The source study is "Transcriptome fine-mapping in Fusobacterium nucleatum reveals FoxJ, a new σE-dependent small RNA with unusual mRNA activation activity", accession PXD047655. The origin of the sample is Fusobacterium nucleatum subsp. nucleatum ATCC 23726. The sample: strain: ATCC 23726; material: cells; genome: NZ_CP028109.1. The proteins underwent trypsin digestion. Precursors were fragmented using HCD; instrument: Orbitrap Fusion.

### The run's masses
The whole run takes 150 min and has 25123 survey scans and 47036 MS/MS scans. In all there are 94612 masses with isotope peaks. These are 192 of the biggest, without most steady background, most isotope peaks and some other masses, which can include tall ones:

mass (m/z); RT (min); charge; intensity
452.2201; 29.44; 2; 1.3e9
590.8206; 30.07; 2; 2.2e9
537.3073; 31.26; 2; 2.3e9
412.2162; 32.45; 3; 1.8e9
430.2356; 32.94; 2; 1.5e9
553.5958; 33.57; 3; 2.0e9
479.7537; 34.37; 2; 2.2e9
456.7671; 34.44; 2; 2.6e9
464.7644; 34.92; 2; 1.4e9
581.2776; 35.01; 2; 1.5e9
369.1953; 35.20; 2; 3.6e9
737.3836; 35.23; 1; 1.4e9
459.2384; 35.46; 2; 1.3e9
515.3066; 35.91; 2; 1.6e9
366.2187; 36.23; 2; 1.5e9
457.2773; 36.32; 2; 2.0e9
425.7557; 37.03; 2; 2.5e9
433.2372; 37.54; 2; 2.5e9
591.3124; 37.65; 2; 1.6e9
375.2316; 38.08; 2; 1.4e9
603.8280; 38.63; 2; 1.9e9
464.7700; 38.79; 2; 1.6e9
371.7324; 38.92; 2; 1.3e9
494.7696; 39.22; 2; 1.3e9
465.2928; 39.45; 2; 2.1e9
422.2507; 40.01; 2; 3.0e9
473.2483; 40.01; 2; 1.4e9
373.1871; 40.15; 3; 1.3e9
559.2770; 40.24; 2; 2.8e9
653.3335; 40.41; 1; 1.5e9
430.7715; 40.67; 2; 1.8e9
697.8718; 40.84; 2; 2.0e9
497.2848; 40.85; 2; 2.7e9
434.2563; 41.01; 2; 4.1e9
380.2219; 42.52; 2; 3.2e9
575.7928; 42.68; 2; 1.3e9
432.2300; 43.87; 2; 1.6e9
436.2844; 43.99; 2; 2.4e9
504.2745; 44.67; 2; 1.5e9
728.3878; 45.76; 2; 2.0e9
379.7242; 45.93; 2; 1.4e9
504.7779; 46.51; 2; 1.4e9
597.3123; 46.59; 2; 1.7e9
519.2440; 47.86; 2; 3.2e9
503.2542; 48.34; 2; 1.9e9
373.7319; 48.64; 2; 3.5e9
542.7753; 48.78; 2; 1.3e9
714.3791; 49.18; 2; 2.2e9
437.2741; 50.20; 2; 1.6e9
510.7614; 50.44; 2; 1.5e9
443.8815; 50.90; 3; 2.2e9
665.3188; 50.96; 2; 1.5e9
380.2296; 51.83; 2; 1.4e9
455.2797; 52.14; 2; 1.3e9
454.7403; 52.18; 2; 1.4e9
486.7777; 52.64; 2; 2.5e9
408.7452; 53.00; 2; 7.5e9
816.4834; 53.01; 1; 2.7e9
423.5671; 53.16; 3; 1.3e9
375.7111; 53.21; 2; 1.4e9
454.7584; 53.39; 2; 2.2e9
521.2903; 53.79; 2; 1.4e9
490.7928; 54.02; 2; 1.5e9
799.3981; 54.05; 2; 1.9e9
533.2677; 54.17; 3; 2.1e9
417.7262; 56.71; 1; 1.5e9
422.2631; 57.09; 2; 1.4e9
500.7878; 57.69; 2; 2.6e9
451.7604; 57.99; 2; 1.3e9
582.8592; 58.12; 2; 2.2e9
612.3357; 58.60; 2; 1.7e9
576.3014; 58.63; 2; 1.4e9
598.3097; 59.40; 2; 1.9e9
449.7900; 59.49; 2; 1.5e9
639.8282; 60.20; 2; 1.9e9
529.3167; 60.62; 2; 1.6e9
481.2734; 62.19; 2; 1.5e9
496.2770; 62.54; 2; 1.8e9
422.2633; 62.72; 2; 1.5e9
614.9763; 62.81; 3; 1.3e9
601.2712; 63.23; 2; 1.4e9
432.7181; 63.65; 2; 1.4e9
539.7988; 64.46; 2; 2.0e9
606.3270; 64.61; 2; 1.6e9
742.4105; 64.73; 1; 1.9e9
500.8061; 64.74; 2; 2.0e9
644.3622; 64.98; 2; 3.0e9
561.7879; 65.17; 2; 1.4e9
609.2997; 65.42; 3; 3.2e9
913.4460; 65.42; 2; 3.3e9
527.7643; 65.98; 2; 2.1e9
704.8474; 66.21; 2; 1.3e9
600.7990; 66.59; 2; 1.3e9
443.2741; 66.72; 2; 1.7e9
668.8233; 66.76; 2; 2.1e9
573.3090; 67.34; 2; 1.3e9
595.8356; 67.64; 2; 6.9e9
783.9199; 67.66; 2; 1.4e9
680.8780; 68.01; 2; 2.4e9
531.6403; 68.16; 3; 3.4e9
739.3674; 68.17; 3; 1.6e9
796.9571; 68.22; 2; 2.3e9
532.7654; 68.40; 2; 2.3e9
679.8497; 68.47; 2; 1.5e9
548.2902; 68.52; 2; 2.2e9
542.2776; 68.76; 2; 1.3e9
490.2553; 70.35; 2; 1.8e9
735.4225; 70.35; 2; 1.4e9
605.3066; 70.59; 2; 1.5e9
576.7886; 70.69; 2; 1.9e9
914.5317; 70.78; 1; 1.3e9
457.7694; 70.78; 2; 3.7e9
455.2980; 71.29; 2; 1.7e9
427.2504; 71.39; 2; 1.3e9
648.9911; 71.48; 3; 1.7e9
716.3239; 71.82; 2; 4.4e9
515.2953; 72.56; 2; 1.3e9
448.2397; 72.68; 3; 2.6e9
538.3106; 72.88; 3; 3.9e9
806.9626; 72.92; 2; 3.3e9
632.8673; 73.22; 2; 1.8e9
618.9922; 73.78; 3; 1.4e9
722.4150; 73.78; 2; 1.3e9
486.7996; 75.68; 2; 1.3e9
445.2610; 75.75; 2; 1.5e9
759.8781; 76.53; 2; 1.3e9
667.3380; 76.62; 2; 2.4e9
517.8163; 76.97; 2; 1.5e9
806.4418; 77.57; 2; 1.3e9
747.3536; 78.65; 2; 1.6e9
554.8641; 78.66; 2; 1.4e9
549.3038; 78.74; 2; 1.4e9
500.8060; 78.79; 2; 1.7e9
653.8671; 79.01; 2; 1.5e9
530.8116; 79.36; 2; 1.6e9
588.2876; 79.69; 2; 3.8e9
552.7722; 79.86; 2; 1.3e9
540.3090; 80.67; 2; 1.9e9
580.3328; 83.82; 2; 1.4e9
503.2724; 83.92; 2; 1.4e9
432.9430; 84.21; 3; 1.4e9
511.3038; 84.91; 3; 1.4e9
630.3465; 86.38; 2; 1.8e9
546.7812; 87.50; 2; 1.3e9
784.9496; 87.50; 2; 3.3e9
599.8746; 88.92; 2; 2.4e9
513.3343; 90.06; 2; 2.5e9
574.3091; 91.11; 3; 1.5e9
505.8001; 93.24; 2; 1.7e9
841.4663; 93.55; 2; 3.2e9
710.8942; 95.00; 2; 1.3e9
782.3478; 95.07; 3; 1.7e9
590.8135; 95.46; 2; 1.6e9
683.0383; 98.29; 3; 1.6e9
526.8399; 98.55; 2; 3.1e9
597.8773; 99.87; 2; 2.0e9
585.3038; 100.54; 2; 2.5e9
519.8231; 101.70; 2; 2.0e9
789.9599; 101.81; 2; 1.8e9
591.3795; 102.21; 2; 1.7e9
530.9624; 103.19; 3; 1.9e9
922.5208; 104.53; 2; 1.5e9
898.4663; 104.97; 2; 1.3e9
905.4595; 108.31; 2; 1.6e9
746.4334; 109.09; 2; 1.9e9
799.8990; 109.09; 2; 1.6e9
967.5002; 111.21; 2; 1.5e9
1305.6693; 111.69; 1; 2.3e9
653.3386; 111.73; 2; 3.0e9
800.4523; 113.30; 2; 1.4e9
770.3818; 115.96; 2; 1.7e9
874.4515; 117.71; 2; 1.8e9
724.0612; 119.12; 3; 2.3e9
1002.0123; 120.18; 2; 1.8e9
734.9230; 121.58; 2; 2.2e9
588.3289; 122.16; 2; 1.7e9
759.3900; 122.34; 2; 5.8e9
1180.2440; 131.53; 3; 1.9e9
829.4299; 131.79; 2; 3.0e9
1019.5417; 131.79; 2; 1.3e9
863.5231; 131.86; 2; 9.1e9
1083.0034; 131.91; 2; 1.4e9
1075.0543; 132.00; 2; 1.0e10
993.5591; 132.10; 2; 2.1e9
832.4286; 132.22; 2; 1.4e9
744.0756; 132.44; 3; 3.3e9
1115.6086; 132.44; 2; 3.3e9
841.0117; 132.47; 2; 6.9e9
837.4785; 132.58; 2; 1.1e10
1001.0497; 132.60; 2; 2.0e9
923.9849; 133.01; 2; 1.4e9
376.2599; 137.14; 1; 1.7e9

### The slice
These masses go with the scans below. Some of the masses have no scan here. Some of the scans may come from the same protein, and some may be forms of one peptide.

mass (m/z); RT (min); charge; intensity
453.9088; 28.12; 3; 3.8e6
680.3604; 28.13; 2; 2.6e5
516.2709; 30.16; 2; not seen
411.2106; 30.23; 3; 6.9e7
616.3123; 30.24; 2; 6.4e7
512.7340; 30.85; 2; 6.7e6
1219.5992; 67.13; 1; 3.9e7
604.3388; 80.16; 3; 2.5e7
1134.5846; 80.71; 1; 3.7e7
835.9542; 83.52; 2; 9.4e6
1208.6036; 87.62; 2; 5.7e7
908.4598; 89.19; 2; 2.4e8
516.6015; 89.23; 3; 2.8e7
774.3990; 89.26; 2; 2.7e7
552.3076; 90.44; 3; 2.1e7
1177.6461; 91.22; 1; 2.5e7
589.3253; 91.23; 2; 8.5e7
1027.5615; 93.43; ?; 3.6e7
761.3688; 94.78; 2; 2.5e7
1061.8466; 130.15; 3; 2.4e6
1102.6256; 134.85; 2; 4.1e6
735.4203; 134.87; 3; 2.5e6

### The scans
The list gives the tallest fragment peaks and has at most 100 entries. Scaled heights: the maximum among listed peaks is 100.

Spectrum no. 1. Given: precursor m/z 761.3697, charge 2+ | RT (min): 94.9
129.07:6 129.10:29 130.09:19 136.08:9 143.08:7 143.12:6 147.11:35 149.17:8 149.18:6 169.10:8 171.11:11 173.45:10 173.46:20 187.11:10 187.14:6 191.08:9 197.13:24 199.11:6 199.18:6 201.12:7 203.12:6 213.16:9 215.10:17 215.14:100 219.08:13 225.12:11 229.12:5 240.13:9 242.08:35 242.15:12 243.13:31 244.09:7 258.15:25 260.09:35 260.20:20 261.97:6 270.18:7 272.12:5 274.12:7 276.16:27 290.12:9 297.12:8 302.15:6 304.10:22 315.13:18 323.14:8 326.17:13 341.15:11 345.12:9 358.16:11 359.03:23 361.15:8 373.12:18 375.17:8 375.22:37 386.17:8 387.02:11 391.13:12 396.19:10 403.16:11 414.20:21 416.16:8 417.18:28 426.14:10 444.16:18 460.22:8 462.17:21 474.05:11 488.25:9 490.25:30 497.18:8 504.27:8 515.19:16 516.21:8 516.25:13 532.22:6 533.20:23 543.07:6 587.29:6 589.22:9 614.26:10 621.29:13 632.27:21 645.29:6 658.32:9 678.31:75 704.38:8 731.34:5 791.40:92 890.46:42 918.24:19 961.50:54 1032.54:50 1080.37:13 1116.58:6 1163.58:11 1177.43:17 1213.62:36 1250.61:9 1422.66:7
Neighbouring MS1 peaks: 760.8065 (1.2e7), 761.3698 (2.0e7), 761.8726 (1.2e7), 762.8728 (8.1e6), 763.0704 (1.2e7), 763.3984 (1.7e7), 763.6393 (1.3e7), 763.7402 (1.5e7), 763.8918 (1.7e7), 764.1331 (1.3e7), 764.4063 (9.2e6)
Assignment: VN[+0.9840]GSMAAVLGMDVEK [0.99]
Protein: Malonyl CoA-acyl carrier protein transacylase (fabD, D5RC76)
Peak identities: y1-H2O at 129.10; y1-NH3 at 130.09; y1 at 147.11; a2 at 187.11; b2 at 215.10; int(N[+0.9840]GS-H2O) at 242.08; int(AAV) at 242.15; y2-H2O at 258.15; int(N[+0.9840]GS) at 260.09; int(VLG) at 270.18; b3 at 272.12; int(MAA) at 274.12; y2 at 276.16; int(SMA) at 290.12; int(LGM) at 302.15; int(GMD) at 304.10; b4-H2O at 341.15; int(SMAA) at 361.15; y3 at 375.22; int(N[+0.9840]GSM) at 391.13; int(GMDV) at 403.16; int(LGMD) at 417.18; y4 at 490.25; b7-H2O at 614.26; y5 at 621.29; b7 at 632.27; y6 at 678.31; b8 at 731.34; y7 at 791.40; y8 at 890.46; y9 at 961.50; y10 at 1032.54; y11 at 1163.58; y12 at 1250.61; y14 at 1422.66

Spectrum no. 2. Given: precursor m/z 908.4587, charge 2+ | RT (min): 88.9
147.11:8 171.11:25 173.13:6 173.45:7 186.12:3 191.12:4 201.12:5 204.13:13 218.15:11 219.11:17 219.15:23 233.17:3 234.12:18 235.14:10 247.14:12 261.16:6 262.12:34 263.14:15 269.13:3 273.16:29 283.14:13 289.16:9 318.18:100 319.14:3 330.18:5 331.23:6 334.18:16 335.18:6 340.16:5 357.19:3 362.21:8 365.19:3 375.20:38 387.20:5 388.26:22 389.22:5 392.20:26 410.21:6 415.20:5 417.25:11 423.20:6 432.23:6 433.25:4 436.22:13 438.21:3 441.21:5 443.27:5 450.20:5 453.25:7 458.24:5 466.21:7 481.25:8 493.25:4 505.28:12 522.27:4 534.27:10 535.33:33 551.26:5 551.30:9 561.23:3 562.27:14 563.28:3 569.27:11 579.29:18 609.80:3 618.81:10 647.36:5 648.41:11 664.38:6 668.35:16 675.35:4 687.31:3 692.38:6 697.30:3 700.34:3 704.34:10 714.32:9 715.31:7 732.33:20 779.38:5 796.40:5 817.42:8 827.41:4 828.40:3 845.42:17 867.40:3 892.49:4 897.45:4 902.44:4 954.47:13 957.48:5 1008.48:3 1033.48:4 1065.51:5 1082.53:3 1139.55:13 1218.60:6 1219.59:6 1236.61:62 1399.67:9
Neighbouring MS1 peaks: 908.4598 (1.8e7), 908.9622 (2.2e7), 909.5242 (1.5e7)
Assignment: VAFVYPGQGTQYIGMGK [0.99]
Protein: Malonyl CoA-acyl carrier protein transacylase (fabD, D5RC76)
Peak identities: y1 at 147.11; b2 at 171.11; y2-H2O at 186.12; y2 at 204.13; int(PGQ) at 283.14; b3 at 318.18; int(YIG) at 334.18; y3 at 335.18; int(PGQG) at 340.16; y4 at 392.20; int(FVY) at 410.21; b4 at 417.25; int(PGQGT) at 441.21; int(GTQY) at 450.20; int(AFVY) at 481.25; y5 at 505.28; int(PGQGTQ) at 569.27; y12-H2O 2+ at 609.80; y12 2+ at 618.81; y6 at 668.35; y13 2+ at 700.34; y7-NH3 at 779.38; y7 at 796.40; b8-NH3 at 845.42; y8 at 897.45; b9-NH3 at 902.44; y9 at 954.47; y10-NH3 at 1065.51; y10 at 1082.53; y11 at 1139.55; y12-H2O at 1218.60; y12-NH3 at 1219.59; y12 at 1236.61; y13 at 1399.67

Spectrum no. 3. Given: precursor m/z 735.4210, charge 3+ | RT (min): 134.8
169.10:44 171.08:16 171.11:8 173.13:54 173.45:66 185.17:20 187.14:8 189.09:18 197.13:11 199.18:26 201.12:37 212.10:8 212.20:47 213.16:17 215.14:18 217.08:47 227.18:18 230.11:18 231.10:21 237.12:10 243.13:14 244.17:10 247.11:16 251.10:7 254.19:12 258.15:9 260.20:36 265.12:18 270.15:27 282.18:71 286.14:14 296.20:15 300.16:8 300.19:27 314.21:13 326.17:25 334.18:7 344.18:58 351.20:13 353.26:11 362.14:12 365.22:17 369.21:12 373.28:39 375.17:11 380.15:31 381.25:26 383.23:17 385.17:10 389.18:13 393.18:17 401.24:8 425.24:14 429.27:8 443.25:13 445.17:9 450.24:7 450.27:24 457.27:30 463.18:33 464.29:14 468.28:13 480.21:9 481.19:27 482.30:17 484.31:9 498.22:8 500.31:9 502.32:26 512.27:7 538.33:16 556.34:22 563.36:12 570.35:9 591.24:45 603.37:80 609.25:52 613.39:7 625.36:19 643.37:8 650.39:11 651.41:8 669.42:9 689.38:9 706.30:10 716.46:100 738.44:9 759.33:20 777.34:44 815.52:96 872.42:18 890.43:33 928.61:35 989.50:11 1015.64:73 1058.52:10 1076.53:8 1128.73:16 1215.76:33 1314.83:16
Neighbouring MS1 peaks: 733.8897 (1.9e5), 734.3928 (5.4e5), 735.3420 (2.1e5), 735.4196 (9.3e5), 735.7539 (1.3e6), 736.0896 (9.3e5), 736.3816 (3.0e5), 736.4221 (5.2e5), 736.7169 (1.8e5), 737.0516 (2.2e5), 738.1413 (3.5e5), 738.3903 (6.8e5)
Assignment: TDYTQPAIVSLSLVLTELLK [0.99]
Protein: Malonyl CoA-acyl carrier protein transacylase (fabD, D5RC76)
Peak identities: int(PA) at 169.10; int(SL-CO) at 173.13; int(IV-CO) at 185.17; y3 2+ at 187.14; a2 at 189.09; int(LT-H2O) at 197.13; int(LL-CO) at 199.18; int(SL) at 201.12; int(TQ-H2O) at 212.10; int(IV) at 213.16; int(LT) at 215.14; b2 at 217.08; int(LL) at 227.18; int(TQ) at 230.11; int(TE) at 231.10; int(YT-CO) at 237.12; int(EL) at 243.13; int(YT-H2O) at 247.11; y2 at 260.20; int(YT) at 265.12; int(PAI) at 282.18; int(LSL-H2O) at 296.20; int(IVS) at 300.19; int(LSL) at 314.21; int(LTE-H2O) at 326.17; int(LTE) at 344.18; b3-H2O at 362.14; y3 at 373.28; int(YTQ-H2O) at 375.17; b3 at 380.15; int(PAIV) at 381.25; int(YTQ) at 393.18; int(SLSL) at 401.24; int(VLTE) at 443.25; int(LTEL) at 457.27; b4-H2O at 463.18; int(PAIVS) at 468.28; b4 at 481.19; y4-H2O at 484.31; y4 at 502.32; b5-H2O at 591.24; y5 at 603.37; b5 at 609.25; b6 at 706.30; y6 at 716.46; b7-H2O at 759.33; b7 at 777.34; y7 at 815.52; b8-H2O at 872.42; b8 at 890.43; y8 at 928.61; b9 at 989.50; y9 at 1015.64; b10-H2O at 1058.52; b10 at 1076.53; y10 at 1128.73; y11 at 1215.76; y12 at 1314.83

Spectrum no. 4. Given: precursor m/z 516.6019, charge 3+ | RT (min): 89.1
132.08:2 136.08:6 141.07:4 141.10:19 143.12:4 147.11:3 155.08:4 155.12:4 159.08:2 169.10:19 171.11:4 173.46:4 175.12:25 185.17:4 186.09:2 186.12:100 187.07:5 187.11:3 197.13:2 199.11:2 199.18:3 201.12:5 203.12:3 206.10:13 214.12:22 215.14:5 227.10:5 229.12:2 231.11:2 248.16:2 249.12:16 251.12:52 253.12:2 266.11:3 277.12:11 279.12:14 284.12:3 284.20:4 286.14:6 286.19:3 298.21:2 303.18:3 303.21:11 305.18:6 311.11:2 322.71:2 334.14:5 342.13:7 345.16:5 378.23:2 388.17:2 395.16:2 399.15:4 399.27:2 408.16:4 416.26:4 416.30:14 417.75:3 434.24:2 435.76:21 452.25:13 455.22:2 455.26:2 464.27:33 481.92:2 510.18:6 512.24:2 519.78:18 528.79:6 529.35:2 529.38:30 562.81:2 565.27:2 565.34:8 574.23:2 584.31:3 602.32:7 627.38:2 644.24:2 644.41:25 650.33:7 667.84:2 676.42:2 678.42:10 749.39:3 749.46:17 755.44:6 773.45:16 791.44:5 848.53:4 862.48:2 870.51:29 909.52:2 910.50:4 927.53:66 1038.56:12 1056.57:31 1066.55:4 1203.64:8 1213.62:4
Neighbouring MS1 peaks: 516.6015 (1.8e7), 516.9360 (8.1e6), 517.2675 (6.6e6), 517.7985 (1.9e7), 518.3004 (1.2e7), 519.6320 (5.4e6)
Assignment: NVMFEGPEDLLKR [0.99]
Protein: Malonyl CoA-acyl carrier protein transacylase (fabD, D5RC76)
Peak identities: int(GP) at 155.08; int(EG-CO) at 159.08; y1 at 175.12; a2 at 186.12; int(EG) at 187.07; int(PE-CO) at 199.11; int(DL-CO) at 201.12; int(VM-CO) at 203.12; b2 at 214.12; int(PE) at 227.10; int(DL) at 229.12; int(VM) at 231.11; int(FE-CO) at 249.12; int(MF-CO) at 251.12; int(EGP-H2O) at 266.11; int(FE) at 277.12; int(MF) at 279.12; int(EGP) at 284.12; y2-NH3 at 286.19; y2 at 303.21; y5 2+ at 322.71; int(FEG) at 334.14; int(PED) at 342.13; b3 at 345.16; y6-H2O 2+ at 378.23; int(GPED) at 399.15; y3-NH3 at 399.27; int(MFE) at 408.16; y3 at 416.30; y7 2+ at 435.76; int(PEDL) at 455.22; y8-H2O 2+ at 455.26; y8 2+ at 464.27; y9-H2O 2+ at 519.78; y9 2+ at 528.79; y4 at 529.38; y10 2+ at 602.32; y5-NH3 at 627.38; y5 at 644.41; y11 2+ at 667.84; y6-H2O at 755.44; y6 at 773.45; y7 at 870.51; y8-H2O at 909.52; y8-NH3 at 910.50; y8 at 927.53; y9-H2O at 1038.56; y9 at 1056.57; y10 at 1203.64

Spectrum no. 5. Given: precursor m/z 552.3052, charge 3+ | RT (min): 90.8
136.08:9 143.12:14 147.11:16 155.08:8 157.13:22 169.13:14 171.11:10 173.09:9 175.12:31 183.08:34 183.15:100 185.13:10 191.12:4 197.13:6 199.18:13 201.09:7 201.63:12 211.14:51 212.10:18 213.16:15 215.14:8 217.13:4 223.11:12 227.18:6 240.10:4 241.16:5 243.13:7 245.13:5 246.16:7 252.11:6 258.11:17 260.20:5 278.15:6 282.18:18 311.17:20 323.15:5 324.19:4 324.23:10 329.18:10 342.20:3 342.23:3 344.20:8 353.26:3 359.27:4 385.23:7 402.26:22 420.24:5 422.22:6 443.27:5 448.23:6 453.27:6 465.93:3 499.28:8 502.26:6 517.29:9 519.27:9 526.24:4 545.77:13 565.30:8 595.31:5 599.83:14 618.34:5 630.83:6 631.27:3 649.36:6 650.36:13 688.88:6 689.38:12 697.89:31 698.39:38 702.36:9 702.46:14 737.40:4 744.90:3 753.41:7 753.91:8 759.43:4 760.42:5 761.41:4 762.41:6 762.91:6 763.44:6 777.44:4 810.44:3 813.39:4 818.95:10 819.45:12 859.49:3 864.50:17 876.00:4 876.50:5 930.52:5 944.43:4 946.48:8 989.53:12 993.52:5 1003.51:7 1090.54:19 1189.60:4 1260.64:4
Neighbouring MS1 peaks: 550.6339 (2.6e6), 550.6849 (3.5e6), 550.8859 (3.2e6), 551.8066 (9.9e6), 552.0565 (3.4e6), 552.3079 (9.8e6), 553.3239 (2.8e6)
Assignment: ALPLAVSGPFHSSLMK [0.70]; else AIPLAVSGPFHSSLMK [0.25]
I/L variants: identical fragment masses.
Protein: Malonyl CoA-acyl carrier protein transacylase (fabD, D5RC76)
Peak identities for the leading candidate: y1 at 147.11; a2 at 157.13; b2 at 185.13; y2 at 278.15; b3 at 282.18; y9 2+ at 502.26; y10 2+ at 545.77; y5 at 565.30; y11 2+ at 595.31; y12 2+ at 630.83; b14 2+ at 689.38; y6 at 702.36; y8 at 946.48; y9 at 1003.51; y10 at 1090.54; y11 at 1189.60; y12 at 1260.64
Looks chimeric with: EAGVPILEPVGGHAVFLDARR [z=4] - y1 at 175.12; b2 at 201.09; b3 at 258.11; y3 at 402.26; y4 at 517.29; y6 at 777.44; y7 at 876.50

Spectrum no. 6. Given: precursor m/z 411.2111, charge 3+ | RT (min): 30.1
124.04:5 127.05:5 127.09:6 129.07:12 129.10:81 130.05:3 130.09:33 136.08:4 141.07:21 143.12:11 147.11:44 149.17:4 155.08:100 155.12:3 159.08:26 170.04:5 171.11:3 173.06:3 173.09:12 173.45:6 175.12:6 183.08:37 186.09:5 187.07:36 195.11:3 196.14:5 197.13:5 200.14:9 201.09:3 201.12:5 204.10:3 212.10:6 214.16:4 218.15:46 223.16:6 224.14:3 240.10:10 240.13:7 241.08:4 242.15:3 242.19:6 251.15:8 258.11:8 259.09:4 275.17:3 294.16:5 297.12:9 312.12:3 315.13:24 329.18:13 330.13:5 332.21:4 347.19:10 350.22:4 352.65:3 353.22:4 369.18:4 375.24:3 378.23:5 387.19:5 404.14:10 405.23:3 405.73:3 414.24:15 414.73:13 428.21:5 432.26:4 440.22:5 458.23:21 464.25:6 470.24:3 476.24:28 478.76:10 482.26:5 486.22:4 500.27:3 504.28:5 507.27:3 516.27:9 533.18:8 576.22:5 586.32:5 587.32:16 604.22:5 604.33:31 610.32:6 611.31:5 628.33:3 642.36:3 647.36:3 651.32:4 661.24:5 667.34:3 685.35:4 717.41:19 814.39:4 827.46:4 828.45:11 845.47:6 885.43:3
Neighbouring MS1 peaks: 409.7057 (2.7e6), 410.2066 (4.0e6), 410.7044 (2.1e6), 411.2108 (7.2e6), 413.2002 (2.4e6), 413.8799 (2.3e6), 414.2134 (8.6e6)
Assignment: EAGEQLKEEAK [0.99]
Protein: Malonyl CoA-acyl carrier protein transacylase (fabD, D5RC76)
Peak identities: y1-H2O at 129.10; y1-NH3 at 130.09; y1 at 147.11; a2 at 173.09; b2-H2O at 183.08; y2-H2O at 200.14; b2 at 201.09; y2-NH3 at 201.12; y2 at 218.15; b3-H2O at 240.10; b3 at 258.11; y5-NH3 2+ at 294.16; int(GEQ-H2O) at 297.12; int(EEA-H2O) at 312.12; int(GEQ) at 315.13; y3-H2O at 329.18; int(EEA) at 330.13; y3 at 347.19; int(KEE-H2O) at 369.18; int(KEE) at 387.19; y7-H2O 2+ at 414.24; y7-NH3 2+ at 414.73; int(GEQL) at 428.21; y4-H2O at 458.23; y4 at 476.24; y8-H2O 2+ at 478.76; int(LKEE) at 500.27; y9-H2O 2+ at 507.27; y9 2+ at 516.27; y5-H2O at 586.32; y5 at 604.33; y6 at 717.41; y7-H2O at 827.46; y7-NH3 at 828.45; y7 at 845.47; b8 at 885.43

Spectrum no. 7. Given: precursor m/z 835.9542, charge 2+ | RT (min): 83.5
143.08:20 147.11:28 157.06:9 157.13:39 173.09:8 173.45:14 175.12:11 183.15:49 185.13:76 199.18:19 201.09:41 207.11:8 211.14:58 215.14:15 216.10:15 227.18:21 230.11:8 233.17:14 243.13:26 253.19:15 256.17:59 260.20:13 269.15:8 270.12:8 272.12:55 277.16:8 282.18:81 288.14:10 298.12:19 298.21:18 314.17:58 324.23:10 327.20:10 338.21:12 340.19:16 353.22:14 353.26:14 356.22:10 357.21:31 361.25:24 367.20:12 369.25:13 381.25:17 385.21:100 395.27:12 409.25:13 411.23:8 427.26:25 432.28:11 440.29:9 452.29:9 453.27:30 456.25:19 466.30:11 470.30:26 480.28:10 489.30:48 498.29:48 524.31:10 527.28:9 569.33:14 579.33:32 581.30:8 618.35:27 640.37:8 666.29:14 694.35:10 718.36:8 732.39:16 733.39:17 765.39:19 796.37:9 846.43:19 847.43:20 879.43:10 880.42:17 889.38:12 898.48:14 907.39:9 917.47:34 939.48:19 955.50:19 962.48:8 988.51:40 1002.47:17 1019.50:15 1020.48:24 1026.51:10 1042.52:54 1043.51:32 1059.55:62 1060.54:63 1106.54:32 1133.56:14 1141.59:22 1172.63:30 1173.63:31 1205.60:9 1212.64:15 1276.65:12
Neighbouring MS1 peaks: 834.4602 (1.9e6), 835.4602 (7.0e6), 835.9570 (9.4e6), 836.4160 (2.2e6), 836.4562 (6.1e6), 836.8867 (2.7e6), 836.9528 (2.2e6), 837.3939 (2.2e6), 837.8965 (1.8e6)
Assignment: ALPLAVSGPFHSSLM[+15.9949]K [0.70]; else AIPLAVSGPFHSSLM[+15.9949]K [0.25]
I/L variants: identical fragment masses.
Protein: Malonyl CoA-acyl carrier protein transacylase (fabD, D5RC76)
Peak identities for the leading candidate: y1 at 147.11; a2 at 157.13; b2 at 185.13; b3 at 282.18; b4 at 395.27; b5 at 466.30; y5 at 581.30; y6 at 718.36; y8-CH4SO at 898.48; y9-CH4SO at 955.50; y8 at 962.48; y9-NH3 at 1002.47; y9 at 1019.50; y10 at 1106.54; y11 at 1205.60; y12-CH4SO at 1212.64; y12 at 1276.65

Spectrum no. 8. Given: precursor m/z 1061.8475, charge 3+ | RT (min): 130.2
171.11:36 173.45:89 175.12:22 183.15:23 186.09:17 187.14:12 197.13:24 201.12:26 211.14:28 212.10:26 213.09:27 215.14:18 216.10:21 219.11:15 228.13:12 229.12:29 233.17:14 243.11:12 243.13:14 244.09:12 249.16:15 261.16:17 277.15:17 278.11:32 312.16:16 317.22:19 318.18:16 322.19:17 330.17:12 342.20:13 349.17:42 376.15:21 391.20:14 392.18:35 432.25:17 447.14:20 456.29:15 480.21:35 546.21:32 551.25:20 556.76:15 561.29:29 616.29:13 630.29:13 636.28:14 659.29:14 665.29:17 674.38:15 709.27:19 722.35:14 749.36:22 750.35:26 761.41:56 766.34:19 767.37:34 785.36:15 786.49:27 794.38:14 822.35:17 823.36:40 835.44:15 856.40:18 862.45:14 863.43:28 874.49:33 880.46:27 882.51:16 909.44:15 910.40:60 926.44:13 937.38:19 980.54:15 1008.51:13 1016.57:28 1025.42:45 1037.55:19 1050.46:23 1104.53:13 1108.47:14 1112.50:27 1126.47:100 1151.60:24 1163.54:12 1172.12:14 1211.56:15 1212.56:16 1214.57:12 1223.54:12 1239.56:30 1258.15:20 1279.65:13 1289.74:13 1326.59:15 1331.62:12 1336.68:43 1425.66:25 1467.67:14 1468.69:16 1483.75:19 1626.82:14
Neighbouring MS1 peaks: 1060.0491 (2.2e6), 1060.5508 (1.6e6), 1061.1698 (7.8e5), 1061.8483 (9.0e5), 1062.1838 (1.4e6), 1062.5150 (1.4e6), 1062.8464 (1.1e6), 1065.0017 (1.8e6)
Assignment: GIEPDYVAGHSVGEFAAFGGANYLSIEDAVK [0.90]
Protein: Malonyl CoA-acyl carrier protein transacylase (fabD, D5RC76)
Peak identities: b2 at 171.11; y3 at 317.22; y4 at 432.25; y5 at 561.29; y6 at 674.38; y7 at 761.41; y8 at 874.49; y9 at 1037.55; y10 at 1151.60; y12 at 1279.65; y13 at 1336.68; b28-NH3 2+ at 1425.66; y14 at 1483.75

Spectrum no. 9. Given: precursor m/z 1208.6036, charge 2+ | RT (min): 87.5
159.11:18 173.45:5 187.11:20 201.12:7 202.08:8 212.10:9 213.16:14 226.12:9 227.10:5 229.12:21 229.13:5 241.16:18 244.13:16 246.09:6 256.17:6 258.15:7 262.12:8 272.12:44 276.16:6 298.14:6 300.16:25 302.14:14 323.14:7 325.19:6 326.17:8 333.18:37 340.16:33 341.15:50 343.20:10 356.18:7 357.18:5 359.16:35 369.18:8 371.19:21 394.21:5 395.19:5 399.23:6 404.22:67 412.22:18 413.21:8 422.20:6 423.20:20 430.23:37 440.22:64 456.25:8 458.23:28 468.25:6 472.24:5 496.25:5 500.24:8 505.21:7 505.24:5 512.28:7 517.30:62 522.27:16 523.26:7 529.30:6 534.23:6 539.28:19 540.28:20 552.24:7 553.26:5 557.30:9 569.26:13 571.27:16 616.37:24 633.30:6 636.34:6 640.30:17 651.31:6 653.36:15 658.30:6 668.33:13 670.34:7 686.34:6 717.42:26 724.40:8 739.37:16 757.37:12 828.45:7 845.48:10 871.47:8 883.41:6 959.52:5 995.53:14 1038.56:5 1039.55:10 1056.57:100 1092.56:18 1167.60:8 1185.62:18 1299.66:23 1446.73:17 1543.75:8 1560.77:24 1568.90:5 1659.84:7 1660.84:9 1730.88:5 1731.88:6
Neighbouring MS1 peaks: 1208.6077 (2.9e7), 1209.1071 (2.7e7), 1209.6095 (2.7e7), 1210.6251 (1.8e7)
Assignment: SVDGVVEAVNFNEPNQTVIAGEK [0.99]
Protein: Malonyl CoA-acyl carrier protein transacylase (fabD, D5RC76)
Peak identities: a2 at 159.11; b2 at 187.11; int(TV) at 201.12; int(PN) at 212.10; int(VI) at 213.16; int(EP) at 227.10; int(VE) at 229.12; int(GVV) at 256.17; y2-H2O at 258.15; int(NF) at 262.12; int(VDG) at 272.12; y2 at 276.16; int(VEA) at 300.16; b3 at 302.14; y3 at 333.18; int(PNQ) at 340.16; b4-H2O at 341.15; b4 at 359.16; int(VDGV) at 371.19; int(VVEA) at 399.23; y4 at 404.22; a5 at 430.23; b5-H2O at 440.22; b5 at 458.23; int(NFNE) at 505.21; y5 at 517.30; a6 at 529.30; b6-H2O at 539.28; int(PNQTV) at 540.28; b6 at 557.30; y6 at 616.37; int(PNQTVI) at 653.36; b7-H2O at 668.33; b7 at 686.34; y7 at 717.42; b8-H2O at 739.37; b8 at 757.37; y8-NH3 at 828.45; y8 at 845.48; y9 at 959.52; y10-H2O at 1038.56; y10-NH3 at 1039.55; y10 at 1056.57; y11-H2O at 1167.60; y11 at 1185.62; y12 at 1299.66; y13 at 1446.73; y14-NH3 at 1543.75; y14 at 1560.77; y15 at 1659.84; y15 isotope at 1660.84; y16 at 1730.88; y16 isotope at 1731.88

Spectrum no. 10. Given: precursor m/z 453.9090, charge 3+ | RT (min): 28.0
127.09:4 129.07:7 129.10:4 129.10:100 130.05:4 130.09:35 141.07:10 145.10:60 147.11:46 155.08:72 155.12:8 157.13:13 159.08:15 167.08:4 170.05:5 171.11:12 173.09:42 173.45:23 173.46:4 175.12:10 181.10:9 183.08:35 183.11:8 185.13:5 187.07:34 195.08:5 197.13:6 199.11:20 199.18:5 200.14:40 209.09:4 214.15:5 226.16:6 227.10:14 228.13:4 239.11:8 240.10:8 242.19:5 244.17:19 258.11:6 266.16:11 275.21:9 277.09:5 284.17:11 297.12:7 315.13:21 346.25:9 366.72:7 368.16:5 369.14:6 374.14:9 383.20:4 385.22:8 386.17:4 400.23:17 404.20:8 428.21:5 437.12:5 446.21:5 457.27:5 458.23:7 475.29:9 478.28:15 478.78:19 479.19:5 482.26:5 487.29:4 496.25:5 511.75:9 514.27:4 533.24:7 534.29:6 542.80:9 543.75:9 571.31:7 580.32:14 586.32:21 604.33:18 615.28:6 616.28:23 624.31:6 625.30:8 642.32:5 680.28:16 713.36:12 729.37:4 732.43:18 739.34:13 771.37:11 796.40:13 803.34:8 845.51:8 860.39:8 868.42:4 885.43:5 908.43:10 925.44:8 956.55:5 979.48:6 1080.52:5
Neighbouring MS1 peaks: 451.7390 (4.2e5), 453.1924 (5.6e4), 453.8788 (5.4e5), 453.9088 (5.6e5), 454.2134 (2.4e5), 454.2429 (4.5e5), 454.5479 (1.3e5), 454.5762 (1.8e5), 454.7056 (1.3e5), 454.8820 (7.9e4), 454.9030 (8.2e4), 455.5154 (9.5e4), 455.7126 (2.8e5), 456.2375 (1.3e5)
Relative to scan 6, this peptide measures about 128.09 Da heavier. Shared peaks include that scan's b3, b8 and y1. Moved by the same mass: scan 6's y2 to 346.25 (y3 here), y3 to 475.29 (y4 here), y4 to 604.33 (y5 here), y5 to 732.43 (y6 here), y6 to 845.51 (y7 here).
Assignment: EAGEQLKEEAKK [0.99]
Protein: Malonyl CoA-acyl carrier protein transacylase (fabD, D5RC76)
Peak identities: y1-H2O at 129.10; y1-NH3 at 130.09; y1 at 147.11; a2 at 173.09; b2-H2O at 183.08; b3-H2O at 240.10; b3 at 258.11; y2 at 275.21; int(GEQ-H2O) at 297.12; int(GEQ) at 315.13; y3 at 346.25; y6 2+ at 366.72; b4-H2O at 369.14; int(AGEQ) at 386.17; int(GEQL) at 428.21; y4-H2O at 457.27; int(KEEA) at 458.23; y4 at 475.29; y8-H2O 2+ at 478.28; y8-NH3 2+ at 478.78; y8 2+ at 487.29; y9-H2O 2+ at 542.80; y10-H2O 2+ at 571.31; y10 2+ at 580.32; y5-H2O at 586.32; y5 at 604.33; y6 at 732.43; y7 at 845.51; b8 at 885.43; y8-NH3 at 956.55
Looks chimeric with: TATPEM[+15.9949]AQETHK [z=3] - y2 at 284.17; y3 at 385.22; y4 at 514.27; y5 at 642.32; y6 at 713.36; y7 at 860.39

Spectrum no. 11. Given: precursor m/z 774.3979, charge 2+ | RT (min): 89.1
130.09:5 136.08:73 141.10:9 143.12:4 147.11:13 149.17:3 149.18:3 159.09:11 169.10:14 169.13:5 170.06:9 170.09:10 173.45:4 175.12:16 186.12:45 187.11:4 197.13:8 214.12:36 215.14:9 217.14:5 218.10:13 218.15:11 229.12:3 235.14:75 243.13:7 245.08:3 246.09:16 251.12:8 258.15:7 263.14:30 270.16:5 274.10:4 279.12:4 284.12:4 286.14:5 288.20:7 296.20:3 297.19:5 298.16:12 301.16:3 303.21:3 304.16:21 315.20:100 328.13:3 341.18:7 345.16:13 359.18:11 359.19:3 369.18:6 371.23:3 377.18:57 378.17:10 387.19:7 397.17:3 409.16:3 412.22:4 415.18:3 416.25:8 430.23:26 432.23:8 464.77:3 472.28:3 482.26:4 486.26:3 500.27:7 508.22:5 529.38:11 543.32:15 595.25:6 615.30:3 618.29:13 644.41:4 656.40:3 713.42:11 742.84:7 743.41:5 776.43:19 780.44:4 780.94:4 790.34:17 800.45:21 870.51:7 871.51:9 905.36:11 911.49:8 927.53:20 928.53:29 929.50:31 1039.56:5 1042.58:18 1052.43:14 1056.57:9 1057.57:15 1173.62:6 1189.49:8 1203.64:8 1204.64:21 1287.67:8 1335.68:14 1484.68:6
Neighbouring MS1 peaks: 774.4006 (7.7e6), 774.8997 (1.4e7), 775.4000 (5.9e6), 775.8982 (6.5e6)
The same neutral mass as scan 4, at another charge and at about the same time. Shared peaks include that scan's y1, y2, y4, y5, y7, y8, y9 and y10.
Assignment: NVMFEGPEDLLKR [0.90]
Protein: Malonyl CoA-acyl carrier protein transacylase (fabD, D5RC76)
Peak identities: y1 at 175.12; a2 at 186.12; b2 at 214.12; y2 at 303.21; b3-NH3 at 328.13; b3 at 345.16; y4 at 529.38; y5 at 644.41; y7 at 870.51; y8 at 927.53; y9 at 1056.57; y10 at 1203.64

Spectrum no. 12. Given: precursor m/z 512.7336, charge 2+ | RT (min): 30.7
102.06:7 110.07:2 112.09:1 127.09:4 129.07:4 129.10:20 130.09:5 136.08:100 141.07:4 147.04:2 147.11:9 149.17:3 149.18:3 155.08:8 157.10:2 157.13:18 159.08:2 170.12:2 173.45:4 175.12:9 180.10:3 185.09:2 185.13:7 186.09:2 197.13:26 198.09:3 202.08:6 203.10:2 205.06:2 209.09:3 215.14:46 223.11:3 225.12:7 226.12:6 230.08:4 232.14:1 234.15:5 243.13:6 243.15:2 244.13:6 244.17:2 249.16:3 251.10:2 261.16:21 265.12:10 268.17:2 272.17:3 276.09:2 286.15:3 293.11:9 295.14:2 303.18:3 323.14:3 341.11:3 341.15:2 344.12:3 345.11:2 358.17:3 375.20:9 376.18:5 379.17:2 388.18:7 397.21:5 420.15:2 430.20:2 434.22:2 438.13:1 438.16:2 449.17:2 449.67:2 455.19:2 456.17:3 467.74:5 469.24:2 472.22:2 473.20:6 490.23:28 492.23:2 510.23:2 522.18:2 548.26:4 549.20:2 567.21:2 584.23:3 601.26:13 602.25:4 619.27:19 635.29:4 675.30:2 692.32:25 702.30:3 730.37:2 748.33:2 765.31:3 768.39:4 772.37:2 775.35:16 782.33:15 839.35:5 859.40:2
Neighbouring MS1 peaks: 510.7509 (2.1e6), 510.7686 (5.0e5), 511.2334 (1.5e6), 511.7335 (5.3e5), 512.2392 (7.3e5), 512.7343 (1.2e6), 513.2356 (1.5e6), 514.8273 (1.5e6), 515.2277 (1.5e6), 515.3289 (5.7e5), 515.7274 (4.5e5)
Assignment: ELYENN[+0.9840]NK [0.60]; else ELYEN[+0.9840]NNK [0.40]
Too few site-determining ions to place the modification firmly.
Protein: Malonyl CoA-acyl carrier protein transacylase (fabD, D5RC76)
Peak identities for the leading candidate: a1 at 102.06; y1-H2O at 129.10; y1-NH3 at 130.09; imm Y at 136.08; y1 at 147.11; int(NN[+0.9840]-CO) at 202.08; a2 at 215.14; b2-H2O at 225.12; int(NN[+0.9840]) at 230.08; b2 at 243.13; y2-H2O at 243.15; y2-NH3 at 244.13; y2 at 261.16; int(YE-CO) at 265.12; int(YE) at 293.11; int(NN[+0.9840]N) at 344.12; y3-H2O at 358.17; y3 at 376.18; y4-H2O at 472.22; y4-NH3 at 473.20; y4 at 490.23; int(YENN[+0.9840]) at 522.18; y5-H2O at 601.26; y5 at 619.27; y6-NH3 at 765.31; y6 at 782.33

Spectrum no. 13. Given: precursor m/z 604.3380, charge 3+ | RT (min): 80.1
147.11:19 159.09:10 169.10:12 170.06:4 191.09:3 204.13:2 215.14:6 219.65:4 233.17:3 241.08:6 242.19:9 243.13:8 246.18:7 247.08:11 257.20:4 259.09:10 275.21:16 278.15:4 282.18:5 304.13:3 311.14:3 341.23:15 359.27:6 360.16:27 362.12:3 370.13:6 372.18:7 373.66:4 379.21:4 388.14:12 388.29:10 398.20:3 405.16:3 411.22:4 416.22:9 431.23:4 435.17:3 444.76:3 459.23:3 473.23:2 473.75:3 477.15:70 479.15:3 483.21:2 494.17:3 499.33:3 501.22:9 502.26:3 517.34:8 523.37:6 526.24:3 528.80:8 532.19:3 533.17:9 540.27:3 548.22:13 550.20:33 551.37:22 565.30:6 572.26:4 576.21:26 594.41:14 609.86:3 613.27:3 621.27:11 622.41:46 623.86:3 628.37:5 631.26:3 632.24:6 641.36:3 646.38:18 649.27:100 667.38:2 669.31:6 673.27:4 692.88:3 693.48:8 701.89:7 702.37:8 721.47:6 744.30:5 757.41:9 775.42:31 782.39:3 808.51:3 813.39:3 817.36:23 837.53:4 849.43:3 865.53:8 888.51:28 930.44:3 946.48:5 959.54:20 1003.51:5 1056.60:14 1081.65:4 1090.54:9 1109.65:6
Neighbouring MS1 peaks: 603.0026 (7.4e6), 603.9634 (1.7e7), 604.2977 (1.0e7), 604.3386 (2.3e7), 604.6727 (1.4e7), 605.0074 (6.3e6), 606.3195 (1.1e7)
Assignment: RALPLAVSGPFHSSLMK [0.70]; else RAIPLAVSGPFHSSLMK [0.25]
I/L variants: identical fragment masses.
Protein: Malonyl CoA-acyl carrier protein transacylase (fabD, D5RC76)
Peak identities for the leading candidate: y1 at 147.11; b4 2+ at 219.65; y2 at 278.15; int(ALP) at 282.18; b3 at 341.23; y7-H2O 2+ at 416.22; y8 2+ at 473.75; y9 2+ at 502.26; a5 at 523.37; b5 at 551.37; y5 at 565.30; a6 at 594.41; b6 at 622.41; b12 2+ at 623.86; b13 2+ at 667.38; a7 at 693.48; b14-H2O 2+ at 701.89; y6 at 702.37; b7 at 721.47; b8 at 808.51; a9 at 837.53; y7 at 849.43; b9 at 865.53; y8 at 946.48; y9 at 1003.51; a11 at 1081.65; y10 at 1090.54; b11 at 1109.65

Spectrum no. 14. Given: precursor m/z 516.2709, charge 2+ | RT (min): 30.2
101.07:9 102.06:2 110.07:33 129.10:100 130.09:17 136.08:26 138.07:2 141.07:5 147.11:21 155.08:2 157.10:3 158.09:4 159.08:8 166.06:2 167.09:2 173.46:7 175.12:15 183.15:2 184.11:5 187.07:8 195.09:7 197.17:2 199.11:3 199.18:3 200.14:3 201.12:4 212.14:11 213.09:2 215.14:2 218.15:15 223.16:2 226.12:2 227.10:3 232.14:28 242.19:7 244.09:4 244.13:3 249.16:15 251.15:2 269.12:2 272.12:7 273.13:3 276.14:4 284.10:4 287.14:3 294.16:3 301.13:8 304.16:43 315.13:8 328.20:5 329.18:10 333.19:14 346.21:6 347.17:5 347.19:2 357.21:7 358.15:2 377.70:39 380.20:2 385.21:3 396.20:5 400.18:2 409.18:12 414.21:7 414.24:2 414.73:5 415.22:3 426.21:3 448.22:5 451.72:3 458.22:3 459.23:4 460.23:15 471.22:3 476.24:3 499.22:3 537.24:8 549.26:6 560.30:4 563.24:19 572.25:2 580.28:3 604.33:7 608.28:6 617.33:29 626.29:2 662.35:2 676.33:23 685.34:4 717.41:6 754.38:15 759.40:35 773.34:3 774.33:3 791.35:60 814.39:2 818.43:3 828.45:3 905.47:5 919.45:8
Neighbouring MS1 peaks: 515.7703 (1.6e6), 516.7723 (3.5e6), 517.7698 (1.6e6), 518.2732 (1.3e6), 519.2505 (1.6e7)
Compared with scan 6, this peptide measures about 200.08 Da lighter. The peaks in common include that scan's y1, y2, y3, y4, y5 and y6.
Assignment: GEQLKEEAK [0.90]
Protein: Malonyl CoA-acyl carrier protein transacylase (fabD, D5RC76)
Peak identities: imm Q at 101.07; imm E at 102.06; y1-H2O at 129.10; y1-NH3 at 130.09; y1 at 147.11; a2 at 159.08; b2 at 187.07; y2-H2O at 200.14; y2-NH3 at 201.12; y2 at 218.15; a3 at 287.14; y5-NH3 2+ at 294.16; b3 at 315.13; y3-H2O at 329.18; y3 at 347.19; y7-H2O 2+ at 414.24; y7-NH3 2+ at 414.73; y4-H2O at 458.22; y4 at 476.24; y5 at 604.33; y6 at 717.41; b7 at 814.39; y7-NH3 at 828.45

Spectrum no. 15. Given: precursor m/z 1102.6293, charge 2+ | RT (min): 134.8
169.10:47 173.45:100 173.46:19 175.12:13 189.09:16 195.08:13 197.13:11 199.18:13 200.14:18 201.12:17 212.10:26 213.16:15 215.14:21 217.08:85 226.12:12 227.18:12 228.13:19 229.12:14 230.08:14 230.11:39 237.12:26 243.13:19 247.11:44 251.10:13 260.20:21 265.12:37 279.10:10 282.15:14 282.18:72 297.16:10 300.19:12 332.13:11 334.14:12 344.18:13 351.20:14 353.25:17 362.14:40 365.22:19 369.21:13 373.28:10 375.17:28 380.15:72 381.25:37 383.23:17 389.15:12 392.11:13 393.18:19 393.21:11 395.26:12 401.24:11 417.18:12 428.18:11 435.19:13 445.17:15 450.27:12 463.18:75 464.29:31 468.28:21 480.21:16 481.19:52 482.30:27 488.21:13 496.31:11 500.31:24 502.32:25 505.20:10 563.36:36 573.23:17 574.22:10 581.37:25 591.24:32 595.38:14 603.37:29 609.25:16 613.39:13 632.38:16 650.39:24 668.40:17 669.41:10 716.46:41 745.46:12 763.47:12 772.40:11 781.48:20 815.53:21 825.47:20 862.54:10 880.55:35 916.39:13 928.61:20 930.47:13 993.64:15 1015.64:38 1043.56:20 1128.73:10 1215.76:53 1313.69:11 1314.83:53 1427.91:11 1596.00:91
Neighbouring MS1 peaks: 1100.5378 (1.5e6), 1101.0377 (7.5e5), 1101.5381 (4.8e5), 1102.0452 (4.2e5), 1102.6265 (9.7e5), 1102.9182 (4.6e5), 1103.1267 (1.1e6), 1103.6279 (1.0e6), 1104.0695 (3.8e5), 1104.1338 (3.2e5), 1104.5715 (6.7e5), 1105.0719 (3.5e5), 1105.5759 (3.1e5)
Same neutral mass as scan 3, at another charge and at about the same time. Shared peaks include scan 3's y5, y6, y7, y8, y9, y10, y11 and y12.
Assignment: TDYTQPAIVSLSLVLTELLK [0.99]
Protein: Malonyl CoA-acyl carrier protein transacylase (fabD, D5RC76)
Peak identities: a2 at 189.09; b2 at 217.08; y2 at 260.20; int(PAI) at 282.18; int(QPA) at 297.16; int(IVS) at 300.19; int(LTE) at 344.18; b3-H2O at 362.14; y3 at 373.28; int(YTQ-H2O) at 375.17; b3 at 380.15; int(PAIV) at 381.25; int(YTQ) at 393.18; int(SLSL) at 401.24; b4-H2O at 463.18; int(PAIVS) at 468.28; b4 at 481.19; y4 at 502.32; int(PAIVSL) at 581.37; b5-H2O at 591.24; y5 at 603.37; b5 at 609.25; y6 at 716.46; y7 at 815.53; y16 2+ at 862.54; y8 at 928.61; y9 at 1015.64; y10 at 1128.73; y11 at 1215.76; y12 at 1314.83; y13 at 1427.91; y15 at 1596.00

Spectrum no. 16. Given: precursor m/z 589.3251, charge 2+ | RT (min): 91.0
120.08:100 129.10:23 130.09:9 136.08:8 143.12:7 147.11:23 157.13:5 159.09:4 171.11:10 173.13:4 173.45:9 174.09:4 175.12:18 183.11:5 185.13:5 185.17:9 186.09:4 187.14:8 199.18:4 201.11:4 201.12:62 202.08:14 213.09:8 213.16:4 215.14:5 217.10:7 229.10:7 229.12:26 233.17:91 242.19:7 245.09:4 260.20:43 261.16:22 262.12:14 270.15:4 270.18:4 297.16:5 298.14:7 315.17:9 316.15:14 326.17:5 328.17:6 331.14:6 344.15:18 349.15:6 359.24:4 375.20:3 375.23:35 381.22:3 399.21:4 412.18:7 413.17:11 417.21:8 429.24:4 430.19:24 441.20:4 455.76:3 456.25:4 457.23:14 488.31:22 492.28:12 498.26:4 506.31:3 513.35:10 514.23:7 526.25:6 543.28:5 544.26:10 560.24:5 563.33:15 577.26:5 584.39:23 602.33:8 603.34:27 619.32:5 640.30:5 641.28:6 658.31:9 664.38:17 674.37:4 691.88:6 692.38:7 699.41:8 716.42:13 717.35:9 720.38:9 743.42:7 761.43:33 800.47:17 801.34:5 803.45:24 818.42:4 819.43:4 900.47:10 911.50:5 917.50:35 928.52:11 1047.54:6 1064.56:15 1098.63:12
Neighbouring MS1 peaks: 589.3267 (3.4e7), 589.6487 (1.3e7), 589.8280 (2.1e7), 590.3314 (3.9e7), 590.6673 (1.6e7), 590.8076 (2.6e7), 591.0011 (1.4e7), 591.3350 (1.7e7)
Assignment: IFNSLDIDLK [0.99]
Protein: Malonyl CoA-acyl carrier protein transacylase (fabD, D5RC76)
Peak identities: imm F at 120.08; y1-H2O at 129.10; y1-NH3 at 130.09; y1 at 147.11; a2 at 233.17; y2-H2O at 242.19; y2 at 260.20; b2 at 261.16; int(NSL-H2O) at 297.16; int(SLD-H2O) at 298.14; int(NSL) at 315.17; int(SLD) at 316.15; int(FNS-H2O) at 331.14; int(DID) at 344.15; int(FNS) at 349.15; b3 at 375.20; y3 at 375.23; int(SLDI) at 429.24; int(NSLD) at 430.19; int(LDID) at 457.23; y4 at 488.31; y5 at 603.34; y6 at 716.42; y7 at 803.45; y8-NH3 at 900.47; y8 at 917.50; y9-NH3 at 1047.54; y9 at 1064.56
Looks chimeric with: KVTYPMVADPTGFLAR [z=3] - y1 at 175.12; y3 at 359.24; b4 at 492.28; y4 at 506.31; y5 at 563.33; y6 at 664.38; b6 at 720.38; y7 at 761.43

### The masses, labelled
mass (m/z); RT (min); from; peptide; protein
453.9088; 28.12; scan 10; EAGEQLKEEAKK; fabD
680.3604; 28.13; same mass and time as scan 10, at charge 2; EAGEQLKEEAKK; fabD
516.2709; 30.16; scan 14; GEQLKEEAK; fabD
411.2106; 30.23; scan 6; EAGEQLKEEAK; fabD
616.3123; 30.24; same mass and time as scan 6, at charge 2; EAGEQLKEEAK; fabD
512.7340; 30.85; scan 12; ELYENN[+0.9840]NK (site uncertain); fabD
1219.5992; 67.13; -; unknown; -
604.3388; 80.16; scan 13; RALPLAVSGPFHSSLMK (I or L uncertain); fabD
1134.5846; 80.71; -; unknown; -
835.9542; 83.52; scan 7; ALPLAVSGPFHSSLM[+15.9949]K (I or L uncertain); fabD
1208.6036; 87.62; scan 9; SVDGVVEAVNFNEPNQTVIAGEK; fabD
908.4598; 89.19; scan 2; VAFVYPGQGTQYIGMGK; fabD
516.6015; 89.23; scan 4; NVMFEGPEDLLKR; fabD
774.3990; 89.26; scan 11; NVMFEGPEDLLKR; fabD
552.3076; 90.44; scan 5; ALPLAVSGPFHSSLMK (I or L uncertain); fabD
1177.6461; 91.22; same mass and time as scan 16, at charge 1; IFNSLDIDLK; fabD
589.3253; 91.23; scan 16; IFNSLDIDLK; fabD
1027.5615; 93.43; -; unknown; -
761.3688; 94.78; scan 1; VN[+0.9840]GSMAAVLGMDVEK; fabD
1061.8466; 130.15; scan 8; GIEPDYVAGHSVGEFAAFGGANYLSIEDAVK; fabD
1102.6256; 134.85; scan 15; TDYTQPAIVSLSLVLTELLK; fabD
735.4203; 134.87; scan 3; TDYTQPAIVSLSLVLTELLK; fabD

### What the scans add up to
- Scans 1, 2, 3, 4, 5, 6, 7, 8, 9, 10, 11, 12, 13, 14, 15 and 16: 13 peptides of Malonyl CoA-acyl carrier protein transacylase (fabD, D5RC76). These scans cover residues 4-28, 36-78, 81-111, 127-141, 148-170 and 187-215 of its 299 residues.